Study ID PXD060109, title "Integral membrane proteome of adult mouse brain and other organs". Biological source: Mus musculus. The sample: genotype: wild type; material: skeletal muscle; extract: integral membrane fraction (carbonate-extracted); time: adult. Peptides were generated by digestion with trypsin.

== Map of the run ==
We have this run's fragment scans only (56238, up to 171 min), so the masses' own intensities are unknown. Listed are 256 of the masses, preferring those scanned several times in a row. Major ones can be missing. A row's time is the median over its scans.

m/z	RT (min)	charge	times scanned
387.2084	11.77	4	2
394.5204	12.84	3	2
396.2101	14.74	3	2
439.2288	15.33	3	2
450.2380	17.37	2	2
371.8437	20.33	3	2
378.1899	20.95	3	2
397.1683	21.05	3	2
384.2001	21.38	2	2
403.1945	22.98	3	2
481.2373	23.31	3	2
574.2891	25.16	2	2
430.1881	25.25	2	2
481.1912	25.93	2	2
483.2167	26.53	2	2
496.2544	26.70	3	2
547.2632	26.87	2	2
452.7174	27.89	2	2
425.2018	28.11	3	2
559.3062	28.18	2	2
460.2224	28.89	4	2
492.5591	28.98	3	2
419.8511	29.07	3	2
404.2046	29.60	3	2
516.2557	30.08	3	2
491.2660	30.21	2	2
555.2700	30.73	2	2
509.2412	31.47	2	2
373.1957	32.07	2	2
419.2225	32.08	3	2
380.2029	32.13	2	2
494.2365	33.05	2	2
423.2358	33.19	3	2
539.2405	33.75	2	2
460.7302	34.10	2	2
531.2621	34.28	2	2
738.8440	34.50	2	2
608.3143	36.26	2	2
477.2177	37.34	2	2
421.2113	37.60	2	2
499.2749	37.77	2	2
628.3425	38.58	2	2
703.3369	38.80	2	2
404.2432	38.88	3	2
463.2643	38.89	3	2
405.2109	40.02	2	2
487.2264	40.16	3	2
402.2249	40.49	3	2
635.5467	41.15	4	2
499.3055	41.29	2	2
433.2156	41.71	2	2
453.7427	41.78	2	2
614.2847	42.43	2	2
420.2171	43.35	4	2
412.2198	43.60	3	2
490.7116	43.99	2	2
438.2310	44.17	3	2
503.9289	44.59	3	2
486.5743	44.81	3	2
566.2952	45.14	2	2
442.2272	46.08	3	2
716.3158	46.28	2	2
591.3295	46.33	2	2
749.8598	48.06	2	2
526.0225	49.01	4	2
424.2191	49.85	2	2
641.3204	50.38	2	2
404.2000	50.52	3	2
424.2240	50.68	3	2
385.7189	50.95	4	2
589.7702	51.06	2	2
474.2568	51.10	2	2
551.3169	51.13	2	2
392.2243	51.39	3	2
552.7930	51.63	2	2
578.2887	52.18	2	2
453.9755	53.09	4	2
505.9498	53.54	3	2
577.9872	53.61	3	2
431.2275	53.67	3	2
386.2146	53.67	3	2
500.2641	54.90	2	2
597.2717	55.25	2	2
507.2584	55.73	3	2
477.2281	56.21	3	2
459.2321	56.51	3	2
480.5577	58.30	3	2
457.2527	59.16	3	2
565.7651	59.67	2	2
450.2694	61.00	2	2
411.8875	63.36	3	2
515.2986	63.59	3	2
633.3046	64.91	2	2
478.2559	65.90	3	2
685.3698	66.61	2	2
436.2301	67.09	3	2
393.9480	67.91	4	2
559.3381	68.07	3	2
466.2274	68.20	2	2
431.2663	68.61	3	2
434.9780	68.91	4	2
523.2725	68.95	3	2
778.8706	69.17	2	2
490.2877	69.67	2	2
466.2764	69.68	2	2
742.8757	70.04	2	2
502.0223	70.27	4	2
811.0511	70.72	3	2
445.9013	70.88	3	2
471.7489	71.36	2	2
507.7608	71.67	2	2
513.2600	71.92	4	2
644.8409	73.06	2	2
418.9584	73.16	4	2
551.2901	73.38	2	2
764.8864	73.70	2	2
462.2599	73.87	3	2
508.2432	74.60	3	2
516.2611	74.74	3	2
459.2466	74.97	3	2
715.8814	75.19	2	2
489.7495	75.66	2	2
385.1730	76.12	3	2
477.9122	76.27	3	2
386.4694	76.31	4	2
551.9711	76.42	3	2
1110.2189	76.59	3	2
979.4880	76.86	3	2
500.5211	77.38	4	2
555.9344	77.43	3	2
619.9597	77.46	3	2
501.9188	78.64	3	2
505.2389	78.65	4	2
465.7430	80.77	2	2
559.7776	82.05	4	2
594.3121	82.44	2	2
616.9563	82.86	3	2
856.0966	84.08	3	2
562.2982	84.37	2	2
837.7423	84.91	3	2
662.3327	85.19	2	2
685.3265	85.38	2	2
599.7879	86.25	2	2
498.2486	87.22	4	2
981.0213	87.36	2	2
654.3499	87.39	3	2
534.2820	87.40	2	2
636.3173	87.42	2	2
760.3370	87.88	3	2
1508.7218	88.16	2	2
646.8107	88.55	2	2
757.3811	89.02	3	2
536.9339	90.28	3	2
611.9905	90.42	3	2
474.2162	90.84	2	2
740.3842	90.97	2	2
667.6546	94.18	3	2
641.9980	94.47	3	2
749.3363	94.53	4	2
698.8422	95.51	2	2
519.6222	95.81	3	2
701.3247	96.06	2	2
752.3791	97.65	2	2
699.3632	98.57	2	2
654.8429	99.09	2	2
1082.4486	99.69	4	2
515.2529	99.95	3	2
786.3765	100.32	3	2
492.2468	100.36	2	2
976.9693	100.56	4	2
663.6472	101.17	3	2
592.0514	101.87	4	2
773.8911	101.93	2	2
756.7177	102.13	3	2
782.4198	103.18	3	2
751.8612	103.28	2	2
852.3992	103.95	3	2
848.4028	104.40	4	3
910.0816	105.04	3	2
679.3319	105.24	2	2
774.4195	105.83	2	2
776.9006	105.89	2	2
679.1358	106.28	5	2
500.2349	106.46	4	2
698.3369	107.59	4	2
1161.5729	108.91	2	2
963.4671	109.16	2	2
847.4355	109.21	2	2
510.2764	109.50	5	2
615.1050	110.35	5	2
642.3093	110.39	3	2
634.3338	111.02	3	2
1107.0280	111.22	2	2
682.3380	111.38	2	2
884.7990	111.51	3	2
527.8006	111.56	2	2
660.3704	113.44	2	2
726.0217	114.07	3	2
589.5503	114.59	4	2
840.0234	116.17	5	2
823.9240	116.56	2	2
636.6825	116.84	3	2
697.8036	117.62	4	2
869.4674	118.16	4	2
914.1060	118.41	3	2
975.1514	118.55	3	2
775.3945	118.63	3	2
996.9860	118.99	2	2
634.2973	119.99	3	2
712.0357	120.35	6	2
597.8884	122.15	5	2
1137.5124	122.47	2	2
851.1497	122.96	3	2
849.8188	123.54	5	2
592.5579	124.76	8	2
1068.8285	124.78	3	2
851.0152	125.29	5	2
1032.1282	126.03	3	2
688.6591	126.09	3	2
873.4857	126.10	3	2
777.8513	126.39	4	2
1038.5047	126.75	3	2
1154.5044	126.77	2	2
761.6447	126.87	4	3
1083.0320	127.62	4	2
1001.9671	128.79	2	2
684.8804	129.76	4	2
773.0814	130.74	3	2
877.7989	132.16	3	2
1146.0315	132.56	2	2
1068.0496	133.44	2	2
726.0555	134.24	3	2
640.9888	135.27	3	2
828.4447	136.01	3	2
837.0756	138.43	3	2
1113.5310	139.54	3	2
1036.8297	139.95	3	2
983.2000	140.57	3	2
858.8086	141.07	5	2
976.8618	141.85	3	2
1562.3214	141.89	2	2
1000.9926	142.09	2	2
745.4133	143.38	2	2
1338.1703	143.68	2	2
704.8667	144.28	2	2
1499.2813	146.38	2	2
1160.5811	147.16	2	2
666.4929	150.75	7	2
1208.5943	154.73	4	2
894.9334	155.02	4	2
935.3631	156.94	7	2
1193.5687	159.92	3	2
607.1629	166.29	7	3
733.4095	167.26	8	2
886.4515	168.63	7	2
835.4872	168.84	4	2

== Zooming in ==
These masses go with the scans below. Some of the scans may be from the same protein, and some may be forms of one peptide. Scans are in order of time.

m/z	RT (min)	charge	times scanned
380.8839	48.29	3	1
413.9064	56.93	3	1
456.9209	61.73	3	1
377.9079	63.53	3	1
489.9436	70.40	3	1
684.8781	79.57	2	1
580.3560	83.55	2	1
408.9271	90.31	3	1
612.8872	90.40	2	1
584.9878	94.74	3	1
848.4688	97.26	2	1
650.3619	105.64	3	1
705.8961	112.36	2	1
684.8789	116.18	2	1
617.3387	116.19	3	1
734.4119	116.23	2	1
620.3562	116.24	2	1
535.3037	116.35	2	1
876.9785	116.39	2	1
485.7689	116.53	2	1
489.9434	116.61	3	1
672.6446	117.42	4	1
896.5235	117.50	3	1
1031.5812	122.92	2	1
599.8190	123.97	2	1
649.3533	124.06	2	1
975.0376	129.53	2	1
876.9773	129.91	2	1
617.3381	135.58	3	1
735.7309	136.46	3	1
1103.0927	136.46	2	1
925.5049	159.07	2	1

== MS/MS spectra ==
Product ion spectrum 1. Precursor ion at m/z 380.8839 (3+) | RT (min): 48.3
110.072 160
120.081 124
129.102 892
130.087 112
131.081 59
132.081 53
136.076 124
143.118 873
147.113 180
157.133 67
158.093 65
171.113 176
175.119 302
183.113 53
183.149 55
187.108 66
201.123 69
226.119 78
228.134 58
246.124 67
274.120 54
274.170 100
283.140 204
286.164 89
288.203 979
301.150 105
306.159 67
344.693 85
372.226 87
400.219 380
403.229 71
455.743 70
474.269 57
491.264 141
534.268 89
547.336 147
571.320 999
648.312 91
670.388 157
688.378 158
Peak annotations: {"175.119": "y1+", "288.203": "y2+", "403.229": "y3+", "474.269": "y4+", "571.320": "y5+", "286.164": "y5++", "670.388": "y6+", "171.113": "b2+", "228.134": "b3+", "158.093": "y1-NH3+", "143.118": "a2+", "301.150": "internal-GDK", "400.219": "internal-VGDK"}
Best match: AVGDKVPADIR (confidence 50%); else AVGDKVPADLR (confidence 50%)
I/L variants: identical fragment masses.
Protein: Sarcoplasmic/endoplasmic reticulum calcium ATPase 1 (Atp2a1, Q8R429) (or a close relative)

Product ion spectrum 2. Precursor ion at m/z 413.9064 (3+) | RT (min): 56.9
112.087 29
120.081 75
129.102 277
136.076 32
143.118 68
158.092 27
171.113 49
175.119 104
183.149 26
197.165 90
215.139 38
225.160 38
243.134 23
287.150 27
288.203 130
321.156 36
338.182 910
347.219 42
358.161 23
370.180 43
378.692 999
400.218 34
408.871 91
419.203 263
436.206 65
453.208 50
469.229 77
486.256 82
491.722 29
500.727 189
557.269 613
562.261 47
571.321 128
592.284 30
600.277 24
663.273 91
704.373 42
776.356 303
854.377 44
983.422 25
Peak annotations: {"175.119": "y1+", "288.203": "y2+", "571.321": "y5+", "171.113": "b2+", "158.092": "y1-NH3+", "143.118": "a2+", "112.087": "R-NH3 immonium"}
Best match: VAVGDKVPADIR (confidence 40%); else VAVGDKVPADLR (confidence 40%)
I/L variants: identical fragment masses.
Protein: Sarcoplasmic/endoplasmic reticulum calcium ATPase 1 (Atp2a1, Q8R429) (or a close relative), if the peptide is right

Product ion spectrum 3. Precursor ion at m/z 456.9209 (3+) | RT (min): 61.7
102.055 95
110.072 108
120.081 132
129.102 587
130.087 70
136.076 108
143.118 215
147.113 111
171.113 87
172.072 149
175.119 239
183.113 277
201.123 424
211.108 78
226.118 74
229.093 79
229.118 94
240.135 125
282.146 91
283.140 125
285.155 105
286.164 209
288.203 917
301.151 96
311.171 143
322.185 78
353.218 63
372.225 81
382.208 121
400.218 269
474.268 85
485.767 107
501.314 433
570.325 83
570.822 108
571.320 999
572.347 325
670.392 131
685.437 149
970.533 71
Peak annotations: {"175.119": "y1+", "288.203": "y2+", "474.268": "y4+", "571.320": "y5+", "286.164": "y5++", "670.392": "y6+", "970.533": "y9+", "485.767": "y9++", "570.822": "y11++", "229.118": "b2+", "211.108": "b2-H2O+", "282.146": "b3-H2O+", "102.055": "a1+", "201.123": "a2+", "143.118": "internal-VA-CO", "171.113": "internal-VA", "301.151": "internal-GDK", "400.218": "internal-VGDK"}
Best match: EVAVGDKVPADIR (confidence 50%); else EVAVGDKVPADLR (confidence 50%)
I/L variants: identical fragment masses.
Protein: Sarcoplasmic/endoplasmic reticulum calcium ATPase 1 (Atp2a1, Q8R429) (or a close relative)

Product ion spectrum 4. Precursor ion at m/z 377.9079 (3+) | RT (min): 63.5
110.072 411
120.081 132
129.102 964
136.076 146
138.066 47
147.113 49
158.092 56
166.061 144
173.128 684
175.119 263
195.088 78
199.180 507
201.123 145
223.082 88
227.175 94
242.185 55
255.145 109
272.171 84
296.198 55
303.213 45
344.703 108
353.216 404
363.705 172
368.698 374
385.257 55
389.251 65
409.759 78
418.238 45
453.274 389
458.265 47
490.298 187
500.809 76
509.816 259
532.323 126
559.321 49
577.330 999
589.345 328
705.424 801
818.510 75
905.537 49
Peak annotations: {"175.119": "y1+", "389.251": "y3+", "490.298": "y4+", "577.330": "y5+", "705.424": "y6+", "353.216": "y6++", "818.510": "y7+", "409.759": "y7++", "905.537": "y8+", "453.274": "y8++", "509.816": "y9++", "227.175": "b2+", "158.092": "y1-NH3+", "559.321": "y5-H2O+", "344.703": "y6-NH3++", "500.809": "y9-H2O++", "296.198": "b3-H2O+", "199.180": "a2+", "173.128": "internal-LS-CO", "201.123": "internal-LS", "242.185": "internal-IK"}
Best match: ILSIKSTTLR (confidence 99%)
Protein: Sarcoplasmic/endoplasmic reticulum calcium ATPase 1 (Atp2a1, Q8R429)

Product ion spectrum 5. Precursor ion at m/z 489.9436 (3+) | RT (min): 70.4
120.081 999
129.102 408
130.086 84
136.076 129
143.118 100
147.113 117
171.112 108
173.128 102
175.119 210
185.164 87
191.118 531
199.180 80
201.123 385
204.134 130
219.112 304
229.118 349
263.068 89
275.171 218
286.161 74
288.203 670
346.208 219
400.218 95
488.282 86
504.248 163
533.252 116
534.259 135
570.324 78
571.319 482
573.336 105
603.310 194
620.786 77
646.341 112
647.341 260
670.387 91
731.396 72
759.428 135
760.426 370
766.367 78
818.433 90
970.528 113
Peak annotations: {"175.119": "y1+", "288.203": "y2+", "571.319": "y5+", "286.161": "y5++", "670.387": "y6+", "970.528": "y9+", "229.118": "b2+", "201.123": "a2+", "400.218": "internal-VGDK"}
Best match: VEVAVGDKVPADIR (confidence 45%); else VEVAVGDKVPADLR (confidence 45%)
I/L variants: identical fragment masses.
Protein: Sarcoplasmic/endoplasmic reticulum calcium ATPase 1 (Atp2a1, Q8R429) (or a close relative)

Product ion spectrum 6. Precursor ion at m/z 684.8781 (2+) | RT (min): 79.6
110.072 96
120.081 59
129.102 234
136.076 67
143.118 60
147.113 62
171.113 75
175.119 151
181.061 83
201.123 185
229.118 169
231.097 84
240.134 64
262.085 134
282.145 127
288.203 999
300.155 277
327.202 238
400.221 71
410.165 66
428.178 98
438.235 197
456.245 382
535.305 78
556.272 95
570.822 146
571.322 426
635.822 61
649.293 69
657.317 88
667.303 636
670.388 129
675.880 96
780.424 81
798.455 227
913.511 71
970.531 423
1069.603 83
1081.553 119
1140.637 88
Peak annotations: {"175.119": "y1+", "288.203": "y2+", "571.322": "y5+", "670.388": "y6+", "913.511": "y8+", "970.531": "y9+", "1069.603": "y10+", "535.305": "y10++", "1140.637": "y11+", "570.822": "y11++", "229.118": "b2+", "300.155": "b3+", "456.245": "b5+", "1081.553": "b11+", "282.145": "b3-H2O+", "438.235": "b5-H2O+", "780.424": "b8-H2O+", "201.123": "a2+", "143.118": "internal-VA-CO", "171.113": "internal-VA", "327.202": "internal-VAVG", "400.221": "internal-VGDK"}
Best match: EVAVGDKVPADIR (confidence 50%); else EVAVGDKVPADLR (confidence 50%)
I/L variants: identical fragment masses.
Protein: Sarcoplasmic/endoplasmic reticulum calcium ATPase 1 (Atp2a1, Q8R429) (or a close relative)

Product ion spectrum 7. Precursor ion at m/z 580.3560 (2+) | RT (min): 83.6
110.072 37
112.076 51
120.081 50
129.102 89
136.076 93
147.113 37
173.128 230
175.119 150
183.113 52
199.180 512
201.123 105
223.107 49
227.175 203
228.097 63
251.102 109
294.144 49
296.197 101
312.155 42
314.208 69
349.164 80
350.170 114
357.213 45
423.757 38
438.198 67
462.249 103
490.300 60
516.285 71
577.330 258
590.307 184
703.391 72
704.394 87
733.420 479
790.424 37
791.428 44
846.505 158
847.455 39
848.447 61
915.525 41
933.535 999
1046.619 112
Relative to scan 4, the neutral mass is about 28.00 Da heavier. The peaks in common include that scan's b2+, y1+, y4+ and y5+. Moved by the same mass, divided by the ion's charge: scan 4's y6+ to 733.420, y7+ to 846.505, y7++ to 423.757, y8+ to 933.535.
Peak annotations: {"175.119": "y1+", "490.300": "y4+", "577.330": "y5+", "733.420": "y6+", "846.505": "y7+", "423.757": "y7++", "933.535": "y8+", "1046.619": "y9+", "227.175": "b2+", "314.208": "b3+", "915.525": "y8-H2O+", "296.197": "b3-H2O+", "199.180": "a2+", "173.128": "internal-LS-CO", "183.113": "internal-LS-H2O", "201.123": "internal-LS", "357.213": "internal-SIK(fo)"}
Best match: ILSIK(fo)STTLR (confidence 90%)
Protein: Sarcoplasmic/endoplasmic reticulum calcium ATPase 1 (Atp2a1, Q8R429)

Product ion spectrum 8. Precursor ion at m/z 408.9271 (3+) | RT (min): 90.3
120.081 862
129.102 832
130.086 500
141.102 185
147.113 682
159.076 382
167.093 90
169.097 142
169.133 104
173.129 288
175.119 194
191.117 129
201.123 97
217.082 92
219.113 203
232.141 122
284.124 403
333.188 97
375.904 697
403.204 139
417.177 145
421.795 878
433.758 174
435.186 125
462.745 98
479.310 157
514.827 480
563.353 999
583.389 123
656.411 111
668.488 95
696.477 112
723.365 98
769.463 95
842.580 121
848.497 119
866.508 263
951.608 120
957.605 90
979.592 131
Peak annotations: {"147.113": "y1+", "842.580": "y7+", "421.795": "y7++", "957.605": "y8+", "479.310": "y8++", "514.827": "y9++", "563.353": "y10++", "375.904": "y10+++", "129.102": "y1-H2O+", "130.086": "y1-NH3+", "169.133": "a2+", "284.124": "internal-PAD"}
Best match: VPADIRILSIK (confidence 99%)
Protein: Sarcoplasmic/endoplasmic reticulum calcium ATPase 1 (Atp2a1, Q8R429)

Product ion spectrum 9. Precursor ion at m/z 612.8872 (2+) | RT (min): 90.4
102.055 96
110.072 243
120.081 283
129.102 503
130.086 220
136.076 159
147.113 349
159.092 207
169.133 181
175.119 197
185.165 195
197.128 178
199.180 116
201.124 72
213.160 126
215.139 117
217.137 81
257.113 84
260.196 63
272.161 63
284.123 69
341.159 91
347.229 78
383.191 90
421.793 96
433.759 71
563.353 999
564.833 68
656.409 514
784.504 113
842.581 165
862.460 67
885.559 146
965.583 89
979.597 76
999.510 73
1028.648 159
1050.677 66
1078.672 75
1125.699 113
The same neutral mass as scan 8, at another charge and at about the same time. The peaks in common include scan 8's y1+, y7+, y7++ and y10++.
Peak annotations: {"147.113": "y1+", "260.196": "y2+", "347.229": "y3+", "842.581": "y7+", "421.793": "y7++", "1028.648": "y9+", "1125.699": "y10+", "563.353": "y10++", "197.128": "b2+", "383.191": "b4+", "965.583": "b9+", "1078.672": "b10+", "129.102": "y1-H2O+", "130.086": "y1-NH3+", "169.133": "a2+", "201.124": "internal-LS", "284.123": "internal-PAD"}
Best match: VPADIRILSIK (confidence 99%)
Protein: Sarcoplasmic/endoplasmic reticulum calcium ATPase 1 (Atp2a1, Q8R429)

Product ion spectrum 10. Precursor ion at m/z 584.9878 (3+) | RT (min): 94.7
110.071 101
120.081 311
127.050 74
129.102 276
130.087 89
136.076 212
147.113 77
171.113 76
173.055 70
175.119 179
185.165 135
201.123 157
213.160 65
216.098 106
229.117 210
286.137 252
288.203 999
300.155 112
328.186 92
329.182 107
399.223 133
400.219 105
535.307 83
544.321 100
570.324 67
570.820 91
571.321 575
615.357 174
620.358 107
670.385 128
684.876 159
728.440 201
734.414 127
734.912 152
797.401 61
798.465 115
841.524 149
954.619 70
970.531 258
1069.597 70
Peak annotations: {"175.119": "y1+", "288.203": "y2+", "571.321": "y5+", "670.385": "y6+", "970.531": "y9+", "1069.597": "y10+", "535.307": "y10++", "570.820": "y11++", "620.358": "y12++", "684.876": "y13++", "734.414": "y14++", "173.055": "b2+", "286.137": "b3+", "171.113": "internal-VA", "185.165": "internal-IV-CO", "201.123": "internal-DI-CO", "213.160": "internal-IV", "229.117": "internal-DI", "300.155": "internal-EVA", "328.186": "internal-DIV", "399.223": "internal-VEVA", "400.219": "internal-VGDK", "734.912": "y14++ M+1"}
Best match: GDIVEVAVGDKVPADIR (confidence 50%); else GDIVEVAVGDKVPADLR (confidence 50%)
I/L variants: identical fragment masses.
Protein: Sarcoplasmic/endoplasmic reticulum calcium ATPase 1 (Atp2a1, Q8R429) (or a close relative)

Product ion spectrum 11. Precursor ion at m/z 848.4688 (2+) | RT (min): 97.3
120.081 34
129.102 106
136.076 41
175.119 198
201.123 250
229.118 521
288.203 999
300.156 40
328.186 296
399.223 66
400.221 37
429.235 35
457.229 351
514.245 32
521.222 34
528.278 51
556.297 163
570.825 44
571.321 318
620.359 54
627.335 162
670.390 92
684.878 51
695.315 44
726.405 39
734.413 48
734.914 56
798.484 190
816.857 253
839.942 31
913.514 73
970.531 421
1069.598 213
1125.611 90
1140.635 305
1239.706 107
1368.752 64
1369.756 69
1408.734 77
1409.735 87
Peak annotations: {"175.119": "y1+", "288.203": "y2+", "571.321": "y5+", "670.390": "y6+", "798.484": "y7+", "913.514": "y8+", "970.531": "y9+", "1069.598": "y10+", "1140.635": "y11+", "570.825": "y11++", "1239.706": "y12+", "620.359": "y12++", "1368.752": "y13+", "684.878": "y13++", "734.413": "y14++", "229.118": "b2+", "328.186": "b3+", "457.229": "b4+", "556.297": "b5+", "627.335": "b6+", "726.405": "b7+", "1125.611": "b11+", "1408.734": "b14+", "201.123": "a2+", "429.235": "a4+", "300.156": "internal-EVA", "399.223": "internal-VEVA", "400.221": "internal-VGDK", "734.914": "y14++ M+1", "1369.756": "y13+ M+1", "1409.735": "b14+ M+1"}
Best match: DIVEVAVGDKVPADIR (confidence 50%); else DIVEVAVGDKVPADLR (confidence 50%)
I/L variants: identical fragment masses.
Protein: Sarcoplasmic/endoplasmic reticulum calcium ATPase 1 (Atp2a1, Q8R429) (or a close relative)

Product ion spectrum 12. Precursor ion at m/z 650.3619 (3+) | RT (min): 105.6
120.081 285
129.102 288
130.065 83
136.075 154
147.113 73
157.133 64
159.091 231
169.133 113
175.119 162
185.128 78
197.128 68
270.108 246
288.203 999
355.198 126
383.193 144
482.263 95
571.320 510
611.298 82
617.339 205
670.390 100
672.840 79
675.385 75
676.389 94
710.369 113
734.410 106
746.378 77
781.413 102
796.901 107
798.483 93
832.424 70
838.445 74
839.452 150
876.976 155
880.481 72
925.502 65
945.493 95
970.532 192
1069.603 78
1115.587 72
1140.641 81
Peak annotations: {"175.119": "y1+", "288.203": "y2+", "571.320": "y5+", "670.390": "y6+", "798.483": "y7+", "970.532": "y9+", "1069.603": "y10+", "1140.641": "y11+", "734.410": "y14++", "876.976": "y17++", "925.502": "y18++", "617.339": "y18+++", "197.128": "b2+", "482.263": "b5+", "710.369": "b7+", "880.481": "b9+", "839.452": "y16-H2O++", "169.133": "a2+", "270.108": "internal-PGD", "383.193": "internal-PGDI"}
Best match: VPGDIVEVAVGDKVPADIR (confidence 50%); else VPGDIVEVAVGDKVPADLR (confidence 50%)
I/L variants: identical fragment masses.
Protein: Sarcoplasmic/endoplasmic reticulum calcium ATPase 1 (Atp2a1, Q8R429) (or a close relative)

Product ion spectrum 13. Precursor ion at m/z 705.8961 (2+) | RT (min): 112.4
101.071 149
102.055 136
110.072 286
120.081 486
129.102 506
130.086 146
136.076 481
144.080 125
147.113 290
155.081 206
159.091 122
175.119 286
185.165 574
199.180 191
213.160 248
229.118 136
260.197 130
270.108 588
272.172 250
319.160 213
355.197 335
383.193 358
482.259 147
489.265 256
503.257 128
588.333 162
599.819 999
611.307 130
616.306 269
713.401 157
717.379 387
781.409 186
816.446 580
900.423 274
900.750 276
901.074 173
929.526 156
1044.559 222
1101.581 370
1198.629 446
Peak annotations: {"147.113": "y1+", "319.160": "y3+", "489.265": "y5+", "588.333": "y6+", "717.379": "y7+", "816.446": "y8+", "929.526": "y9+", "1044.559": "y10+", "1101.581": "y11+", "1198.629": "y12+", "599.819": "y12++", "213.160": "b2+", "482.259": "b5+", "129.102": "y1-H2O+", "130.086": "y1-NH3+", "185.165": "a2+", "155.081": "internal-PG", "229.118": "internal-DI", "270.108": "internal-PGD", "383.193": "internal-PGDI", "611.307": "internal-PGDIVE", "102.055": "E immonium"}
Best match: IVPGDIVEVAVGDK (confidence 99%)
Protein: Sarcoplasmic/endoplasmic reticulum calcium ATPase 1 (Atp2a1, Q8R429) (or a close relative)

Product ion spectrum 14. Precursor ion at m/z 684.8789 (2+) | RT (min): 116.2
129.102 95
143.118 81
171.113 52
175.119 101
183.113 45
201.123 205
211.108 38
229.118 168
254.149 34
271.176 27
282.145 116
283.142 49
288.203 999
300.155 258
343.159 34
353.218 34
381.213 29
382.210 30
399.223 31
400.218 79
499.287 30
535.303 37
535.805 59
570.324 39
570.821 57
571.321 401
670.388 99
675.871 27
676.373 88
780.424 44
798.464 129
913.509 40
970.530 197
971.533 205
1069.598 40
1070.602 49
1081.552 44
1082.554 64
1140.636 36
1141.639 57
Peak annotations: {"175.119": "y1+", "288.203": "y2+", "571.321": "y5+", "670.388": "y6+", "913.509": "y8+", "970.530": "y9+", "1069.598": "y10+", "535.303": "y10++", "1140.636": "y11+", "570.821": "y11++", "229.118": "b2+", "300.155": "b3+", "399.223": "b4+", "1081.552": "b11+", "271.176": "y2-NH3+", "211.108": "b2-H2O+", "282.145": "b3-H2O+", "381.213": "b4-H2O+", "780.424": "b8-H2O+", "201.123": "a2+", "675.871": "prec-H2O++", "143.118": "internal-VA-CO", "171.113": "internal-VA", "343.159": "internal-AVGD", "400.218": "internal-VGDK", "971.533": "y9+ M+1", "1070.602": "y10+ M+1"}
Best match: EVAVGDKVPADIR (confidence 50%); else EVAVGDKVPADLR (confidence 50%)
I/L variants: identical fragment masses.
Protein: Sarcoplasmic/endoplasmic reticulum calcium ATPase 1 (Atp2a1, Q8R429) (or a close relative)

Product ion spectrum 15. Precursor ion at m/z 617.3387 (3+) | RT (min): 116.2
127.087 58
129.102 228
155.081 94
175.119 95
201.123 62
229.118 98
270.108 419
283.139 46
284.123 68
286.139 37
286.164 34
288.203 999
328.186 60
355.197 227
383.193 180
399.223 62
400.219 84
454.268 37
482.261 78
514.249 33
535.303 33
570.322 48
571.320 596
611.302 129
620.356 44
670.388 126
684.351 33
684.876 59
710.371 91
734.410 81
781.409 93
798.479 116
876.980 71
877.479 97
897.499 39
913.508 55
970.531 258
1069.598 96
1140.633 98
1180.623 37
Peak annotations: {"175.119": "y1+", "288.203": "y2+", "571.320": "y5+", "286.164": "y5++", "670.388": "y6+", "798.479": "y7+", "913.508": "y8+", "970.531": "y9+", "1069.598": "y10+", "535.303": "y10++", "1140.633": "y11+", "620.356": "y12++", "684.876": "y13++", "734.410": "y14++", "876.980": "y17++", "155.081": "b2+", "270.108": "b3+", "383.193": "b4+", "482.261": "b5+", "611.302": "b6+", "710.371": "b7+", "781.409": "b8+", "1180.623": "b12+", "127.087": "a2+", "355.197": "a4+", "454.268": "a5+", "201.123": "internal-DI-CO", "229.118": "internal-DI", "284.123": "internal-PAD", "286.139": "internal-GDI", "328.186": "internal-DIV", "399.223": "internal-VEVA", "400.219": "internal-VGDK", "877.479": "y17++ M+1"}
Best match: PGDIVEVAVGDKVPADIR (confidence 50%); else PGDIVEVAVGDKVPADLR (confidence 50%)
I/L variants: identical fragment masses.
Protein: Sarcoplasmic/endoplasmic reticulum calcium ATPase 1 (Atp2a1, Q8R429) (or a close relative)

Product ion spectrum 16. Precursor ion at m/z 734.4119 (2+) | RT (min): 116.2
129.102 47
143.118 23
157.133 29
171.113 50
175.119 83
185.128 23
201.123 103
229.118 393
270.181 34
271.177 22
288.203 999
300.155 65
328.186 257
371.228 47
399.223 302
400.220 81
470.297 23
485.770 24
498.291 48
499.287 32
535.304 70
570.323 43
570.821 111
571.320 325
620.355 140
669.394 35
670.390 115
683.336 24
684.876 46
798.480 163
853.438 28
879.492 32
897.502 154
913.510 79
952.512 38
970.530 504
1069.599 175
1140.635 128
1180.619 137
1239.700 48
Peak annotations: {"175.119": "y1+", "288.203": "y2+", "571.320": "y5+", "670.390": "y6+", "798.480": "y7+", "913.510": "y8+", "970.530": "y9+", "485.770": "y9++", "1069.599": "y10+", "535.304": "y10++", "1140.635": "y11+", "570.821": "y11++", "1239.700": "y12+", "620.355": "y12++", "684.876": "y13++", "229.118": "b2+", "328.186": "b3+", "399.223": "b4+", "498.291": "b5+", "897.502": "b9+", "1180.619": "b12+", "271.177": "y2-NH3+", "952.512": "y9-H2O+", "879.492": "b9-H2O+", "201.123": "a2+", "371.228": "a4+", "470.297": "a5+", "143.118": "internal-VA-CO", "171.113": "internal-VA", "270.181": "internal-VAV", "300.155": "internal-EVA", "400.220": "internal-VGDK"}
Best match: VEVAVGDKVPADIR (confidence 50%); else VEVAVGDKVPADLR (confidence 50%)
I/L variants: identical fragment masses.
Protein: Sarcoplasmic/endoplasmic reticulum calcium ATPase 1 (Atp2a1, Q8R429) (or a close relative)

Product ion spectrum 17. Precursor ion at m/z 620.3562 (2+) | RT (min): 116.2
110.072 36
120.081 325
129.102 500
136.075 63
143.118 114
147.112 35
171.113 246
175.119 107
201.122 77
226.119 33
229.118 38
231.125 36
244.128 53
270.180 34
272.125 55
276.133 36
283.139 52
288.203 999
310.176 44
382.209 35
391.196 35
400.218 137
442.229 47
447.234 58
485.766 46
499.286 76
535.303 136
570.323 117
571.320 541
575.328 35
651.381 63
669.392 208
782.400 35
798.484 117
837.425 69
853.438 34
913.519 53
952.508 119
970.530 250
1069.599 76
Peak annotations: {"175.119": "y1+", "288.203": "y2+", "571.320": "y5+", "798.484": "y7+", "970.530": "y9+", "485.766": "y9++", "1069.599": "y10+", "535.303": "y10++", "171.113": "b2+", "270.180": "b3+", "442.229": "b5+", "570.323": "b6+", "669.392": "b7+", "952.508": "b10+", "651.381": "b7-H2O+", "143.118": "a2+", "201.122": "internal-DI-CO", "229.118": "internal-DI", "244.128": "internal-DK", "272.125": "internal-VGD", "400.218": "internal-VGDK"}
Best match: VAVGDKVPADIR (confidence 50%); else VAVGDKVPADLR (confidence 50%)
I/L variants: identical fragment masses.
Protein: Sarcoplasmic/endoplasmic reticulum calcium ATPase 1 (Atp2a1, Q8R429) (or a close relative)

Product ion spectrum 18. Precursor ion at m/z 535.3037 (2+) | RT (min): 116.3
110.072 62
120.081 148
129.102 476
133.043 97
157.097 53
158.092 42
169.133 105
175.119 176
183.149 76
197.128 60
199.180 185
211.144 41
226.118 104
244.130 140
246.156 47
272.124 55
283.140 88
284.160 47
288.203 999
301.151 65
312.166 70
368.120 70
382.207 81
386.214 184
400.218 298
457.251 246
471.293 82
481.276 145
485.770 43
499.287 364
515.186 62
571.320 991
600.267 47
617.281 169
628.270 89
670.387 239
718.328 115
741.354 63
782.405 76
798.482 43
Peak annotations: {"175.119": "y1+", "288.203": "y2+", "571.320": "y5+", "670.387": "y6+", "798.482": "y7+", "485.770": "y9++", "157.097": "b2+", "272.124": "b3+", "400.218": "b4+", "499.287": "b5+", "782.405": "b8+", "158.092": "y1-NH3+", "382.207": "b4-H2O+", "481.276": "b5-H2O+", "129.102": "a2+", "244.130": "a3+", "471.293": "a5+", "169.133": "internal-VP-CO", "197.128": "internal-VP", "301.151": "internal-GDK"}
Best match: VGDKVPADIR (confidence 50%); else VGDKVPADLR (confidence 50%)
I/L variants: identical fragment masses.
Protein: Sarcoplasmic/endoplasmic reticulum calcium ATPase 1 (Atp2a1, Q8R429) (or a close relative)

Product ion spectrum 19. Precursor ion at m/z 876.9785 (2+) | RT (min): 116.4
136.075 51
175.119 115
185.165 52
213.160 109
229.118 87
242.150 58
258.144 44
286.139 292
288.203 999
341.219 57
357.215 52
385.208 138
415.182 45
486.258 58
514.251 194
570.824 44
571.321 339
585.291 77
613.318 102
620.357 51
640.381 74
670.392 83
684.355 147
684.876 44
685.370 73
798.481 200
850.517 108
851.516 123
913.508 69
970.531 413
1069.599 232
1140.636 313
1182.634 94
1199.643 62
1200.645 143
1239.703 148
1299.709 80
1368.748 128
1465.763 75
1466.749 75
Peak annotations: {"175.119": "y1+", "288.203": "y2+", "571.321": "y5+", "670.392": "y6+", "798.481": "y7+", "913.508": "y8+", "970.531": "y9+", "1069.599": "y10+", "1140.636": "y11+", "570.824": "y11++", "1239.703": "y12+", "620.357": "y12++", "1368.748": "y13+", "684.876": "y13++", "286.139": "b3+", "385.208": "b4+", "514.251": "b5+", "613.318": "b6+", "684.355": "b7+", "1182.634": "b12+", "1465.763": "b15+", "258.144": "a3+", "357.215": "a4+", "486.258": "a5+", "185.165": "internal-IV-CO", "213.160": "internal-IV", "229.118": "internal-DI"}
Best match: GDIVEVAVGDKVPADIR (confidence 50%); else GDIVEVAVGDKVPADLR (confidence 50%)
I/L variants: identical fragment masses.
Protein: Sarcoplasmic/endoplasmic reticulum calcium ATPase 1 (Atp2a1, Q8R429) (or a close relative)

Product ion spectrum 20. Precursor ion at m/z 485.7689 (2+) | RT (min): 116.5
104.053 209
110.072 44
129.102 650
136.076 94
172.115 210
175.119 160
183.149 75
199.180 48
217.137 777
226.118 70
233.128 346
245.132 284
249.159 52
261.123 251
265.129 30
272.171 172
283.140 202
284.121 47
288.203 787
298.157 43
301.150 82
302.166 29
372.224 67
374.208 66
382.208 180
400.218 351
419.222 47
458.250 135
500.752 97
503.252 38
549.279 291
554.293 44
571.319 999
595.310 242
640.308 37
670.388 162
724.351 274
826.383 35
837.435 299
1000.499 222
Peak annotations: {"175.119": "y1+", "288.203": "y2+", "571.319": "y5+", "670.388": "y6+", "301.150": "b3+", "400.218": "b4+", "554.293": "y5-NH3+", "283.140": "b3-H2O+", "284.121": "b3-NH3+", "382.208": "b4-H2O+", "372.224": "a4+"}
Best match: GDKVPADIR (confidence 50%); else GDKVPADLR (confidence 50%)
I/L variants: identical fragment masses.
Protein: Sarcoplasmic/endoplasmic reticulum calcium ATPase 1 (Atp2a1, Q8R429) (or a close relative)

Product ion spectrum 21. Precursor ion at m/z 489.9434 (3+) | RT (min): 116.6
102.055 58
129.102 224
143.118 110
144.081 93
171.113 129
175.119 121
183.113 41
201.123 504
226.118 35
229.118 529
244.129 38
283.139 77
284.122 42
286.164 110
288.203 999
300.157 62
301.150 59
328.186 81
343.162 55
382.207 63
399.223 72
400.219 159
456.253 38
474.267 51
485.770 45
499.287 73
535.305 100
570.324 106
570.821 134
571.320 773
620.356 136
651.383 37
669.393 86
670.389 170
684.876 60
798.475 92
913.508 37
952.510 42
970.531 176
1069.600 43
Peak annotations: {"175.119": "y1+", "288.203": "y2+", "474.267": "y4+", "571.320": "y5+", "286.164": "y5++", "670.389": "y6+", "798.475": "y7+", "913.508": "y8+", "970.531": "y9+", "485.770": "y9++", "1069.600": "y10+", "535.305": "y10++", "570.821": "y11++", "620.356": "y12++", "684.876": "y13++", "229.118": "b2+", "328.186": "b3+", "399.223": "b4+", "456.253": "y4-H2O+", "201.123": "a2+", "143.118": "internal-VA-CO", "171.113": "internal-VA", "244.129": "internal-DK", "284.122": "internal-PAD", "300.157": "internal-EVA", "301.150": "internal-GDK", "343.162": "internal-AVGD", "400.219": "internal-VGDK", "102.055": "E immonium"}
Best match: VEVAVGDKVPADIR (confidence 50%); else VEVAVGDKVPADLR (confidence 50%)
I/L variants: identical fragment masses.
Protein: Sarcoplasmic/endoplasmic reticulum calcium ATPase 1 (Atp2a1, Q8R429) (or a close relative)

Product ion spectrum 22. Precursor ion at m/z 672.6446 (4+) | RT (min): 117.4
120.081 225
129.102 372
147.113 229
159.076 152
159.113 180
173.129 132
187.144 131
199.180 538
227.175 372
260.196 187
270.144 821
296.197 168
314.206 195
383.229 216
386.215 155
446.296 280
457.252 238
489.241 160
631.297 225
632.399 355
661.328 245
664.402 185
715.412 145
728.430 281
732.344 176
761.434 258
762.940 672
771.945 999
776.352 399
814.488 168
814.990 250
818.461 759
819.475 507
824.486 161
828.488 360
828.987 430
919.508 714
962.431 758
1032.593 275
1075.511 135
Peak annotations: {"147.113": "y1+", "260.196": "y2+", "446.296": "y4+", "632.399": "y6+", "761.434": "y7+", "818.461": "y8+", "919.508": "y9+", "1032.593": "y10+", "227.175": "b2+", "314.206": "b3+", "664.402": "b12++", "728.430": "b13++", "771.945": "b14++", "828.488": "b15++", "129.102": "y1-H2O+", "296.197": "b3-H2O+", "762.940": "b14-H2O++", "819.475": "b15-H2O++", "199.180": "a2+", "159.076": "internal-TG", "828.987": "b15++ M+1"}
Best match: ILSIKSTTLRVDQSILTGESVSVIK (confidence 99%)
Protein: Sarcoplasmic/endoplasmic reticulum calcium ATPase 1 (Atp2a1, Q8R429)

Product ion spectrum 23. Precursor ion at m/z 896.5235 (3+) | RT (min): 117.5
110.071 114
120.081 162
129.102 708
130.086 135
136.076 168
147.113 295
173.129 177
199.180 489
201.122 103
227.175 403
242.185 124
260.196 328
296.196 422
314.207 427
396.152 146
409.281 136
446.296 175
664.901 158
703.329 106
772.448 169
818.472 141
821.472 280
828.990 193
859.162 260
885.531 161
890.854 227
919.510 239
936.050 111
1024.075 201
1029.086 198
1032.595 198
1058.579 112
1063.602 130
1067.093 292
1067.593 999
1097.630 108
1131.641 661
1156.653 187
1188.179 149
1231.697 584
Same neutral mass as scan 22, in a different charge state and at about the same time. The peaks in common include scan 22's b2+, b3+, y1+, y2+, y4+, y9+ and y10+.
Peak annotations: {"147.113": "y1+", "260.196": "y2+", "446.296": "y4+", "919.510": "y9+", "1032.595": "y10+", "1067.093": "y20++", "227.175": "b2+", "314.207": "b3+", "129.102": "y1-H2O+", "130.086": "y1-NH3+", "242.185": "y2-H2O+", "1058.579": "y20-NH3++", "296.196": "b3-H2O+", "409.281": "b4-H2O+", "199.180": "a2+", "890.854": "prec-NH3+++", "173.129": "internal-LS-CO", "201.122": "internal-LS"}
Best match: ILSIKSTTLRVDQSILTGESVSVIK (confidence 90%)
Protein: Sarcoplasmic/endoplasmic reticulum calcium ATPase 1 (Atp2a1, Q8R429)

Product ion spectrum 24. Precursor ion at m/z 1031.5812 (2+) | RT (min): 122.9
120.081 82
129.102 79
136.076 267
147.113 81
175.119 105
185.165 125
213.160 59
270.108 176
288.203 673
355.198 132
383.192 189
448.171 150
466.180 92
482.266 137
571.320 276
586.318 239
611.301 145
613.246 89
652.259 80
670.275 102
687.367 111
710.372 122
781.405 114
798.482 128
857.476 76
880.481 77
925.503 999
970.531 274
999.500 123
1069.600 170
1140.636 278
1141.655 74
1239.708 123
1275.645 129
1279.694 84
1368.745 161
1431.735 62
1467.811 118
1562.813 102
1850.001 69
Peak annotations: {"175.119": "y1+", "288.203": "y2+", "571.320": "y5+", "798.482": "y7+", "970.531": "y9+", "1069.600": "y10+", "1140.636": "y11+", "1239.708": "y12+", "1368.745": "y13+", "1467.811": "y14+", "1850.001": "y18+", "925.503": "y18++", "213.160": "b2+", "482.266": "b5+", "185.165": "a2+", "270.108": "internal-PGD", "383.192": "internal-PGDI", "611.301": "internal-PGDIVE"}
Best match: IVPGDIVEVAVGDKVPADIR (confidence 50%); else IVPGDIVEVAVGDKVPADLR (confidence 50%)
I/L variants: identical fragment masses.
Protein: Sarcoplasmic/endoplasmic reticulum calcium ATPase 1 (Atp2a1, Q8R429) (or a close relative)

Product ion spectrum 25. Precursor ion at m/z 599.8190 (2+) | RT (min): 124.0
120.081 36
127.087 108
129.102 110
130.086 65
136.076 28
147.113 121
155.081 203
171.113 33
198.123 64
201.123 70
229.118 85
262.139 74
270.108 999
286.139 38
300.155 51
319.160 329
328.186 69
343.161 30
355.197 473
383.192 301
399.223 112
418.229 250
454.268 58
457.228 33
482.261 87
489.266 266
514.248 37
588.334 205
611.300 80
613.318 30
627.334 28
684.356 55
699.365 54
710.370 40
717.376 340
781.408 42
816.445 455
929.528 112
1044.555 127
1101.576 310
Relative to scan 13, this peptide measures about 212.15 Da lighter. Shared peaks include that scan's y3+, y5+, y6+, y7+, y8+, y9+, y10+ and y11+. Shifted by that mass: that scan's b5+ to 270.108 (b3+ here).
Peak annotations: {"147.113": "y1+", "262.139": "y2+", "319.160": "y3+", "418.229": "y4+", "489.266": "y5+", "588.334": "y6+", "717.376": "y7+", "816.445": "y8+", "929.528": "y9+", "1044.555": "y10+", "1101.576": "y11+", "155.081": "b2+", "270.108": "b3+", "383.192": "b4+", "482.261": "b5+", "611.300": "b6+", "710.370": "b7+", "781.408": "b8+", "129.102": "y1-H2O+", "130.086": "y1-NH3+", "699.365": "y7-H2O+", "127.087": "a2+", "355.197": "a4+", "454.268": "a5+", "171.113": "internal-VA", "201.123": "internal-DI-CO", "229.118": "internal-DI", "286.139": "internal-GDI", "300.155": "internal-EVA", "328.186": "internal-DIV", "343.161": "internal-AVGD", "399.223": "internal-VEVA", "457.228": "internal-DIVE"}
Best match: PGDIVEVAVGDK (confidence 99%)
Protein: Sarcoplasmic/endoplasmic reticulum calcium ATPase 1 (Atp2a1, Q8R429) (or a close relative)

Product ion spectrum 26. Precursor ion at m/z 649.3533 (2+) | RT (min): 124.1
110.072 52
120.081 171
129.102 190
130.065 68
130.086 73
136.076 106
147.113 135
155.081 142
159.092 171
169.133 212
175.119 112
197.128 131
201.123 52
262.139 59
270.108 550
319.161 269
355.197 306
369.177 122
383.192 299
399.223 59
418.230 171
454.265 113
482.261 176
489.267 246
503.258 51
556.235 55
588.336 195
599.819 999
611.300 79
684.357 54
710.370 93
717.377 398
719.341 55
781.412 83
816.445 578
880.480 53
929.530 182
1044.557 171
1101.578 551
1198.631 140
Relative to scan 25, this peptide measures about 99.07 Da heavier. Recurring here: scan 25's y4+, y5+, y6+, y7+, y8+, y9+, y10+ and y11+. Shifted by that mass: that scan's b3+ to 369.177 (b4+ here), b4+ to 482.261 (b5+ here), b6+ to 710.370 (b7+ here), b8+ to 880.480 (b9+ here).
Peak annotations: {"147.113": "y1+", "262.139": "y2+", "319.161": "y3+", "418.230": "y4+", "489.267": "y5+", "588.336": "y6+", "717.377": "y7+", "816.445": "y8+", "929.530": "y9+", "1044.557": "y10+", "1101.578": "y11+", "1198.631": "y12+", "599.819": "y12++", "197.128": "b2+", "369.177": "b4+", "482.261": "b5+", "710.370": "b7+", "880.480": "b9+", "129.102": "y1-H2O+", "130.086": "y1-NH3+", "169.133": "a2+", "454.265": "a5+", "155.081": "internal-PG", "270.108": "internal-PGD", "383.192": "internal-PGDI", "399.223": "internal-VEVA", "611.300": "internal-PGDIVE"}
Best match: VPGDIVEVAVGDK (confidence 99%)
Protein: Sarcoplasmic/endoplasmic reticulum calcium ATPase 1 (Atp2a1, Q8R429) (or a close relative)

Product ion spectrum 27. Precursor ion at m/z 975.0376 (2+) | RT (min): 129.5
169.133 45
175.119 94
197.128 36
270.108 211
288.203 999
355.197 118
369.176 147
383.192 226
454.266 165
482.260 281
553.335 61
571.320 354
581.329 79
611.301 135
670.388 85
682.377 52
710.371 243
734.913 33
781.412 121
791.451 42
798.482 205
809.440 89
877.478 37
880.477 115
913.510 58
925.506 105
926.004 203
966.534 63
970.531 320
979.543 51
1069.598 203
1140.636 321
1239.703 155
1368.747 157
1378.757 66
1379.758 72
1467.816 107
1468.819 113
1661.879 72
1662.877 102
Peak annotations: {"175.119": "y1+", "288.203": "y2+", "571.320": "y5+", "670.388": "y6+", "798.482": "y7+", "913.510": "y8+", "970.531": "y9+", "1069.598": "y10+", "1140.636": "y11+", "1239.703": "y12+", "1368.747": "y13+", "1467.816": "y14+", "925.506": "y18++", "197.128": "b2+", "369.176": "b4+", "482.260": "b5+", "581.329": "b6+", "710.371": "b7+", "809.440": "b8+", "880.477": "b9+", "979.543": "b10+", "1378.757": "b14+", "1661.879": "b17+", "169.133": "a2+", "454.266": "a5+", "553.335": "a6+", "682.377": "a7+", "966.534": "prec-NH3++", "270.108": "internal-PGD", "383.192": "internal-PGDI", "611.301": "internal-PGDIVE", "926.004": "y18++ M+1", "1379.758": "b14+ M+1", "1468.819": "y14+ M+1", "1662.877": "b17+ M+1"}
Best match: VPGDIVEVAVGDKVPADIR (confidence 50%); else VPGDIVEVAVGDKVPADLR (confidence 50%)
I/L variants: identical fragment masses.
Protein: Sarcoplasmic/endoplasmic reticulum calcium ATPase 1 (Atp2a1, Q8R429) (or a close relative)

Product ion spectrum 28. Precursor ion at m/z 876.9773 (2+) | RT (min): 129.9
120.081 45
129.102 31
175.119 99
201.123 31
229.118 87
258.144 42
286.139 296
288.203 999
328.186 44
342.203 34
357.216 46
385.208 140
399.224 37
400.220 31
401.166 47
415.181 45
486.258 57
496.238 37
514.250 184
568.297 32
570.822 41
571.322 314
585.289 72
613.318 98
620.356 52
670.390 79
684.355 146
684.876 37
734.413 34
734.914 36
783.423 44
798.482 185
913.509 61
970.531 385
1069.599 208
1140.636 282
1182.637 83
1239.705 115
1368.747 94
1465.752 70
Peak annotations: {"175.119": "y1+", "288.203": "y2+", "571.322": "y5+", "670.390": "y6+", "798.482": "y7+", "913.509": "y8+", "970.531": "y9+", "1069.599": "y10+", "1140.636": "y11+", "570.822": "y11++", "1239.705": "y12+", "620.356": "y12++", "1368.747": "y13+", "684.876": "y13++", "734.413": "y14++", "286.139": "b3+", "385.208": "b4+", "514.250": "b5+", "613.318": "b6+", "684.355": "b7+", "783.423": "b8+", "1182.637": "b12+", "1465.752": "b15+", "496.238": "b5-H2O+", "258.144": "a3+", "357.216": "a4+", "486.258": "a5+", "201.123": "internal-DI-CO", "229.118": "internal-DI", "328.186": "internal-DIV", "342.203": "internal-IVE", "399.224": "internal-VEVA", "400.220": "internal-VGDK", "734.914": "y14++ M+1"}
Best match: GDIVEVAVGDKVPADIR (confidence 50%); else GDIVEVAVGDKVPADLR (confidence 50%)
I/L variants: identical fragment masses.
Protein: Sarcoplasmic/endoplasmic reticulum calcium ATPase 1 (Atp2a1, Q8R429) (or a close relative)

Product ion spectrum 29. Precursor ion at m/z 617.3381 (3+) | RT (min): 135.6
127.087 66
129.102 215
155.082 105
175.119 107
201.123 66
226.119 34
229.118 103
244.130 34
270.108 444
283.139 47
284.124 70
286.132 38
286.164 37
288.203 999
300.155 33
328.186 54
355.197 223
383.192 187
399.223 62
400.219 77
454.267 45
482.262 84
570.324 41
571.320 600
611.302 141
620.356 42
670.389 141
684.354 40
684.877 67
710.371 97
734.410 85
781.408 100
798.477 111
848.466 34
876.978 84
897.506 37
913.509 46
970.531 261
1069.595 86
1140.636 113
Peak annotations: {"175.119": "y1+", "288.203": "y2+", "571.320": "y5+", "286.164": "y5++", "670.389": "y6+", "798.477": "y7+", "913.509": "y8+", "970.531": "y9+", "1069.595": "y10+", "1140.636": "y11+", "620.356": "y12++", "684.877": "y13++", "734.410": "y14++", "848.466": "y16++", "876.978": "y17++", "155.082": "b2+", "270.108": "b3+", "383.192": "b4+", "482.262": "b5+", "611.302": "b6+", "710.371": "b7+", "781.408": "b8+", "127.087": "a2+", "355.197": "a4+", "454.267": "a5+", "201.123": "internal-DI-CO", "229.118": "internal-DI", "244.130": "internal-DK", "284.124": "internal-PAD", "300.155": "internal-EVA", "328.186": "internal-DIV", "399.223": "internal-VEVA", "400.219": "internal-VGDK"}
Best match: PGDIVEVAVGDKVPADIR (confidence 50%); else PGDIVEVAVGDKVPADLR (confidence 50%)
I/L variants: identical fragment masses.
Protein: Sarcoplasmic/endoplasmic reticulum calcium ATPase 1 (Atp2a1, Q8R429) (or a close relative)

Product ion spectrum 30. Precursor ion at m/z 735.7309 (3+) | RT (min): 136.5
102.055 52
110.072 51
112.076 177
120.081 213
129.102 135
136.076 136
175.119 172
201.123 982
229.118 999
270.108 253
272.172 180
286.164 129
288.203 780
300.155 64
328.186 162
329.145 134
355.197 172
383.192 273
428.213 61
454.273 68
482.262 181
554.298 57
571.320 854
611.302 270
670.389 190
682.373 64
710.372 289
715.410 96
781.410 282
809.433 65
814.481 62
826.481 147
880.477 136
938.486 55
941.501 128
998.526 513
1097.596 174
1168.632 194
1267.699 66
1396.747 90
Peak annotations: {"175.119": "y1+", "288.203": "y2+", "571.320": "y5+", "286.164": "y5++", "670.389": "y6+", "826.481": "y7+", "941.501": "y8+", "998.526": "y9+", "1097.596": "y10+", "1168.632": "y11+", "1267.699": "y12+", "1396.747": "y13+", "229.118": "b2+", "328.186": "b3+", "482.262": "b5+", "710.372": "b7+", "809.433": "b8+", "938.486": "b9+", "554.298": "y5-NH3+", "201.123": "a2+", "682.373": "a7+", "270.108": "internal-PGD", "300.155": "internal-EVA", "329.145": "internal-GDK(fo)", "383.192": "internal-PGDI", "428.213": "internal-VGDK(fo)", "611.302": "internal-PGDIVE", "102.055": "E immonium"}
Best match: DIVPGDIVEVAVGDK(fo)VPADIR (confidence 45%); else DIVPGDIVEVAVGDK(fo)VPADLR (confidence 45%)
I/L variants: identical fragment masses.
Protein: Sarcoplasmic/endoplasmic reticulum calcium ATPase 1 (Atp2a1, Q8R429) (or a close relative)

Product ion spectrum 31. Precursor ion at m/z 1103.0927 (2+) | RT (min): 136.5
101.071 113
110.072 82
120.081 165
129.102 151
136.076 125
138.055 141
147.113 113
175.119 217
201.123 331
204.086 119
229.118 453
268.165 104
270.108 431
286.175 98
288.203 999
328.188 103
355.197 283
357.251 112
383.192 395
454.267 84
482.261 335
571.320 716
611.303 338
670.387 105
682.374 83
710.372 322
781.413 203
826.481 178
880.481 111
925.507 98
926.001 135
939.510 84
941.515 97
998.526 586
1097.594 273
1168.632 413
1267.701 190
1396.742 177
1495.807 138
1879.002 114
Peak annotations: {"175.119": "y1+", "288.203": "y2+", "571.320": "y5+", "670.387": "y6+", "826.481": "y7+", "998.526": "y9+", "1097.594": "y10+", "1168.632": "y11+", "1267.701": "y12+", "1396.742": "y13+", "1495.807": "y14+", "939.510": "y18++", "229.118": "b2+", "328.188": "b3+", "482.261": "b5+", "710.372": "b7+", "201.123": "a2+", "454.267": "a5+", "682.374": "a7+", "268.165": "internal-VPA", "270.108": "internal-PGD", "383.192": "internal-PGDI", "611.303": "internal-PGDIVE"}
Best match: DIVPGDIVEVAVGDK(fo)VPADIR (confidence 45%); else DIVPGDIVEVAVGDK(fo)VPADLR (confidence 45%)
I/L variants: identical fragment masses.
Protein: Sarcoplasmic/endoplasmic reticulum calcium ATPase 1 (Atp2a1, Q8R429) (or a close relative)

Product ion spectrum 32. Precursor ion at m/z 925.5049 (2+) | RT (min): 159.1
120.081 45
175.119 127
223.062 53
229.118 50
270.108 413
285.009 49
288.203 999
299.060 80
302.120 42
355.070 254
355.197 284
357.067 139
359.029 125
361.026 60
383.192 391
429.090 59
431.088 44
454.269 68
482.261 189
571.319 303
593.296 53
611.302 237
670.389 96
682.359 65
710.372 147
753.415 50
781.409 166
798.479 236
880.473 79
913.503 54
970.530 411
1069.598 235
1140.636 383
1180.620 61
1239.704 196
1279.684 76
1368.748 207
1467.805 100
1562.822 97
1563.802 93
Peak annotations: {"175.119": "y1+", "288.203": "y2+", "571.319": "y5+", "670.389": "y6+", "798.479": "y7+", "913.503": "y8+", "970.530": "y9+", "1069.598": "y10+", "1140.636": "y11+", "1239.704": "y12+", "1368.748": "y13+", "1467.805": "y14+", "270.108": "b3+", "383.192": "b4+", "482.261": "b5+", "611.302": "b6+", "710.372": "b7+", "781.409": "b8+", "880.473": "b9+", "1180.620": "b12+", "1279.684": "b13+", "593.296": "b6-H2O+", "355.197": "a4+", "454.269": "a5+", "753.415": "a8+", "229.118": "internal-DI"}
Best match: PGDIVEVAVGDKVPADIR (confidence 50%); else PGDIVEVAVGDKVPADLR (confidence 50%)
I/L variants: identical fragment masses.
Protein: Sarcoplasmic/endoplasmic reticulum calcium ATPase 1 (Atp2a1, Q8R429) (or a close relative)

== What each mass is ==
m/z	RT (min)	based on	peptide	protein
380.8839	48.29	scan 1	AVGDKVPADIR (I or L uncertain)	Atp2a1 (or a close relative)
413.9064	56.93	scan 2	VAVGDKVPADIR (only a guess)	Atp2a1 (or a close relative), if the peptide is right
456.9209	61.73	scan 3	EVAVGDKVPADIR (I or L uncertain)	Atp2a1 (or a close relative)
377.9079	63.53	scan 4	ILSIKSTTLR	Atp2a1
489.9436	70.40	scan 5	VEVAVGDKVPADIR (I or L uncertain)	Atp2a1 (or a close relative)
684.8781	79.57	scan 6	EVAVGDKVPADIR (I or L uncertain)	Atp2a1 (or a close relative)
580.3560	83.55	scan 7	ILSIK(fo)STTLR	Atp2a1
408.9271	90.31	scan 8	VPADIRILSIK	Atp2a1
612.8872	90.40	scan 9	VPADIRILSIK	Atp2a1
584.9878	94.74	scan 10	GDIVEVAVGDKVPADIR (I or L uncertain)	Atp2a1 (or a close relative)
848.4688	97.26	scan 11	DIVEVAVGDKVPADIR (I or L uncertain)	Atp2a1 (or a close relative)
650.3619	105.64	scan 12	VPGDIVEVAVGDKVPADIR (I or L uncertain)	Atp2a1 (or a close relative)
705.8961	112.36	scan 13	IVPGDIVEVAVGDK	Atp2a1 (or a close relative)
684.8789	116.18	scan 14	EVAVGDKVPADIR (I or L uncertain)	Atp2a1 (or a close relative)
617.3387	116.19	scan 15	PGDIVEVAVGDKVPADIR (I or L uncertain)	Atp2a1 (or a close relative)
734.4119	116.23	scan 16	VEVAVGDKVPADIR (I or L uncertain)	Atp2a1 (or a close relative)
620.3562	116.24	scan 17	VAVGDKVPADIR (I or L uncertain)	Atp2a1 (or a close relative)
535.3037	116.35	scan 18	VGDKVPADIR (I or L uncertain)	Atp2a1 (or a close relative)
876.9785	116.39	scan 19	GDIVEVAVGDKVPADIR (I or L uncertain)	Atp2a1 (or a close relative)
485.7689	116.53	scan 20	GDKVPADIR (I or L uncertain)	Atp2a1 (or a close relative)
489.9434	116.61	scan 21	VEVAVGDKVPADIR (I or L uncertain)	Atp2a1 (or a close relative)
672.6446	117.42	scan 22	ILSIKSTTLRVDQSILTGESVSVIK	Atp2a1
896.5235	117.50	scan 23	ILSIKSTTLRVDQSILTGESVSVIK	Atp2a1
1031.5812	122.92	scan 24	IVPGDIVEVAVGDKVPADIR (I or L uncertain)	Atp2a1 (or a close relative)
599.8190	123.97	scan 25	PGDIVEVAVGDK	Atp2a1 (or a close relative)
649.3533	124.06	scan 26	VPGDIVEVAVGDK	Atp2a1 (or a close relative)
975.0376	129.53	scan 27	VPGDIVEVAVGDKVPADIR (I or L uncertain)	Atp2a1 (or a close relative)
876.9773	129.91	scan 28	GDIVEVAVGDKVPADIR (I or L uncertain)	Atp2a1 (or a close relative)
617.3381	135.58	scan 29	PGDIVEVAVGDKVPADIR (I or L uncertain)	Atp2a1 (or a close relative)
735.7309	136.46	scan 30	DIVPGDIVEVAVGDK(fo)VPADIR (I or L uncertain)	Atp2a1 (or a close relative)
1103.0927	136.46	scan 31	DIVPGDIVEVAVGDK(fo)VPADIR (I or L uncertain)	Atp2a1 (or a close relative)
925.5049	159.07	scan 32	PGDIVEVAVGDKVPADIR (I or L uncertain)	Atp2a1 (or a close relative)

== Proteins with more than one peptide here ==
- Scans 1, 3, 4, 5, 6, 7, 8, 9, 10, 11, 12, 13, 14, 15, 16, 17, 18, 19, 20, 21, 22, 23, 24, 25, 26, 27, 28, 29, 30, 31 and 32: 18 peptides of Sarcoplasmic/endoplasmic reticulum calcium ATPase 1 (Atp2a1, Q8R429). These scans cover residues 144-189 of its 994 residues. 15 of the peptides could also come from a close relative. Scan 2 may belong here too.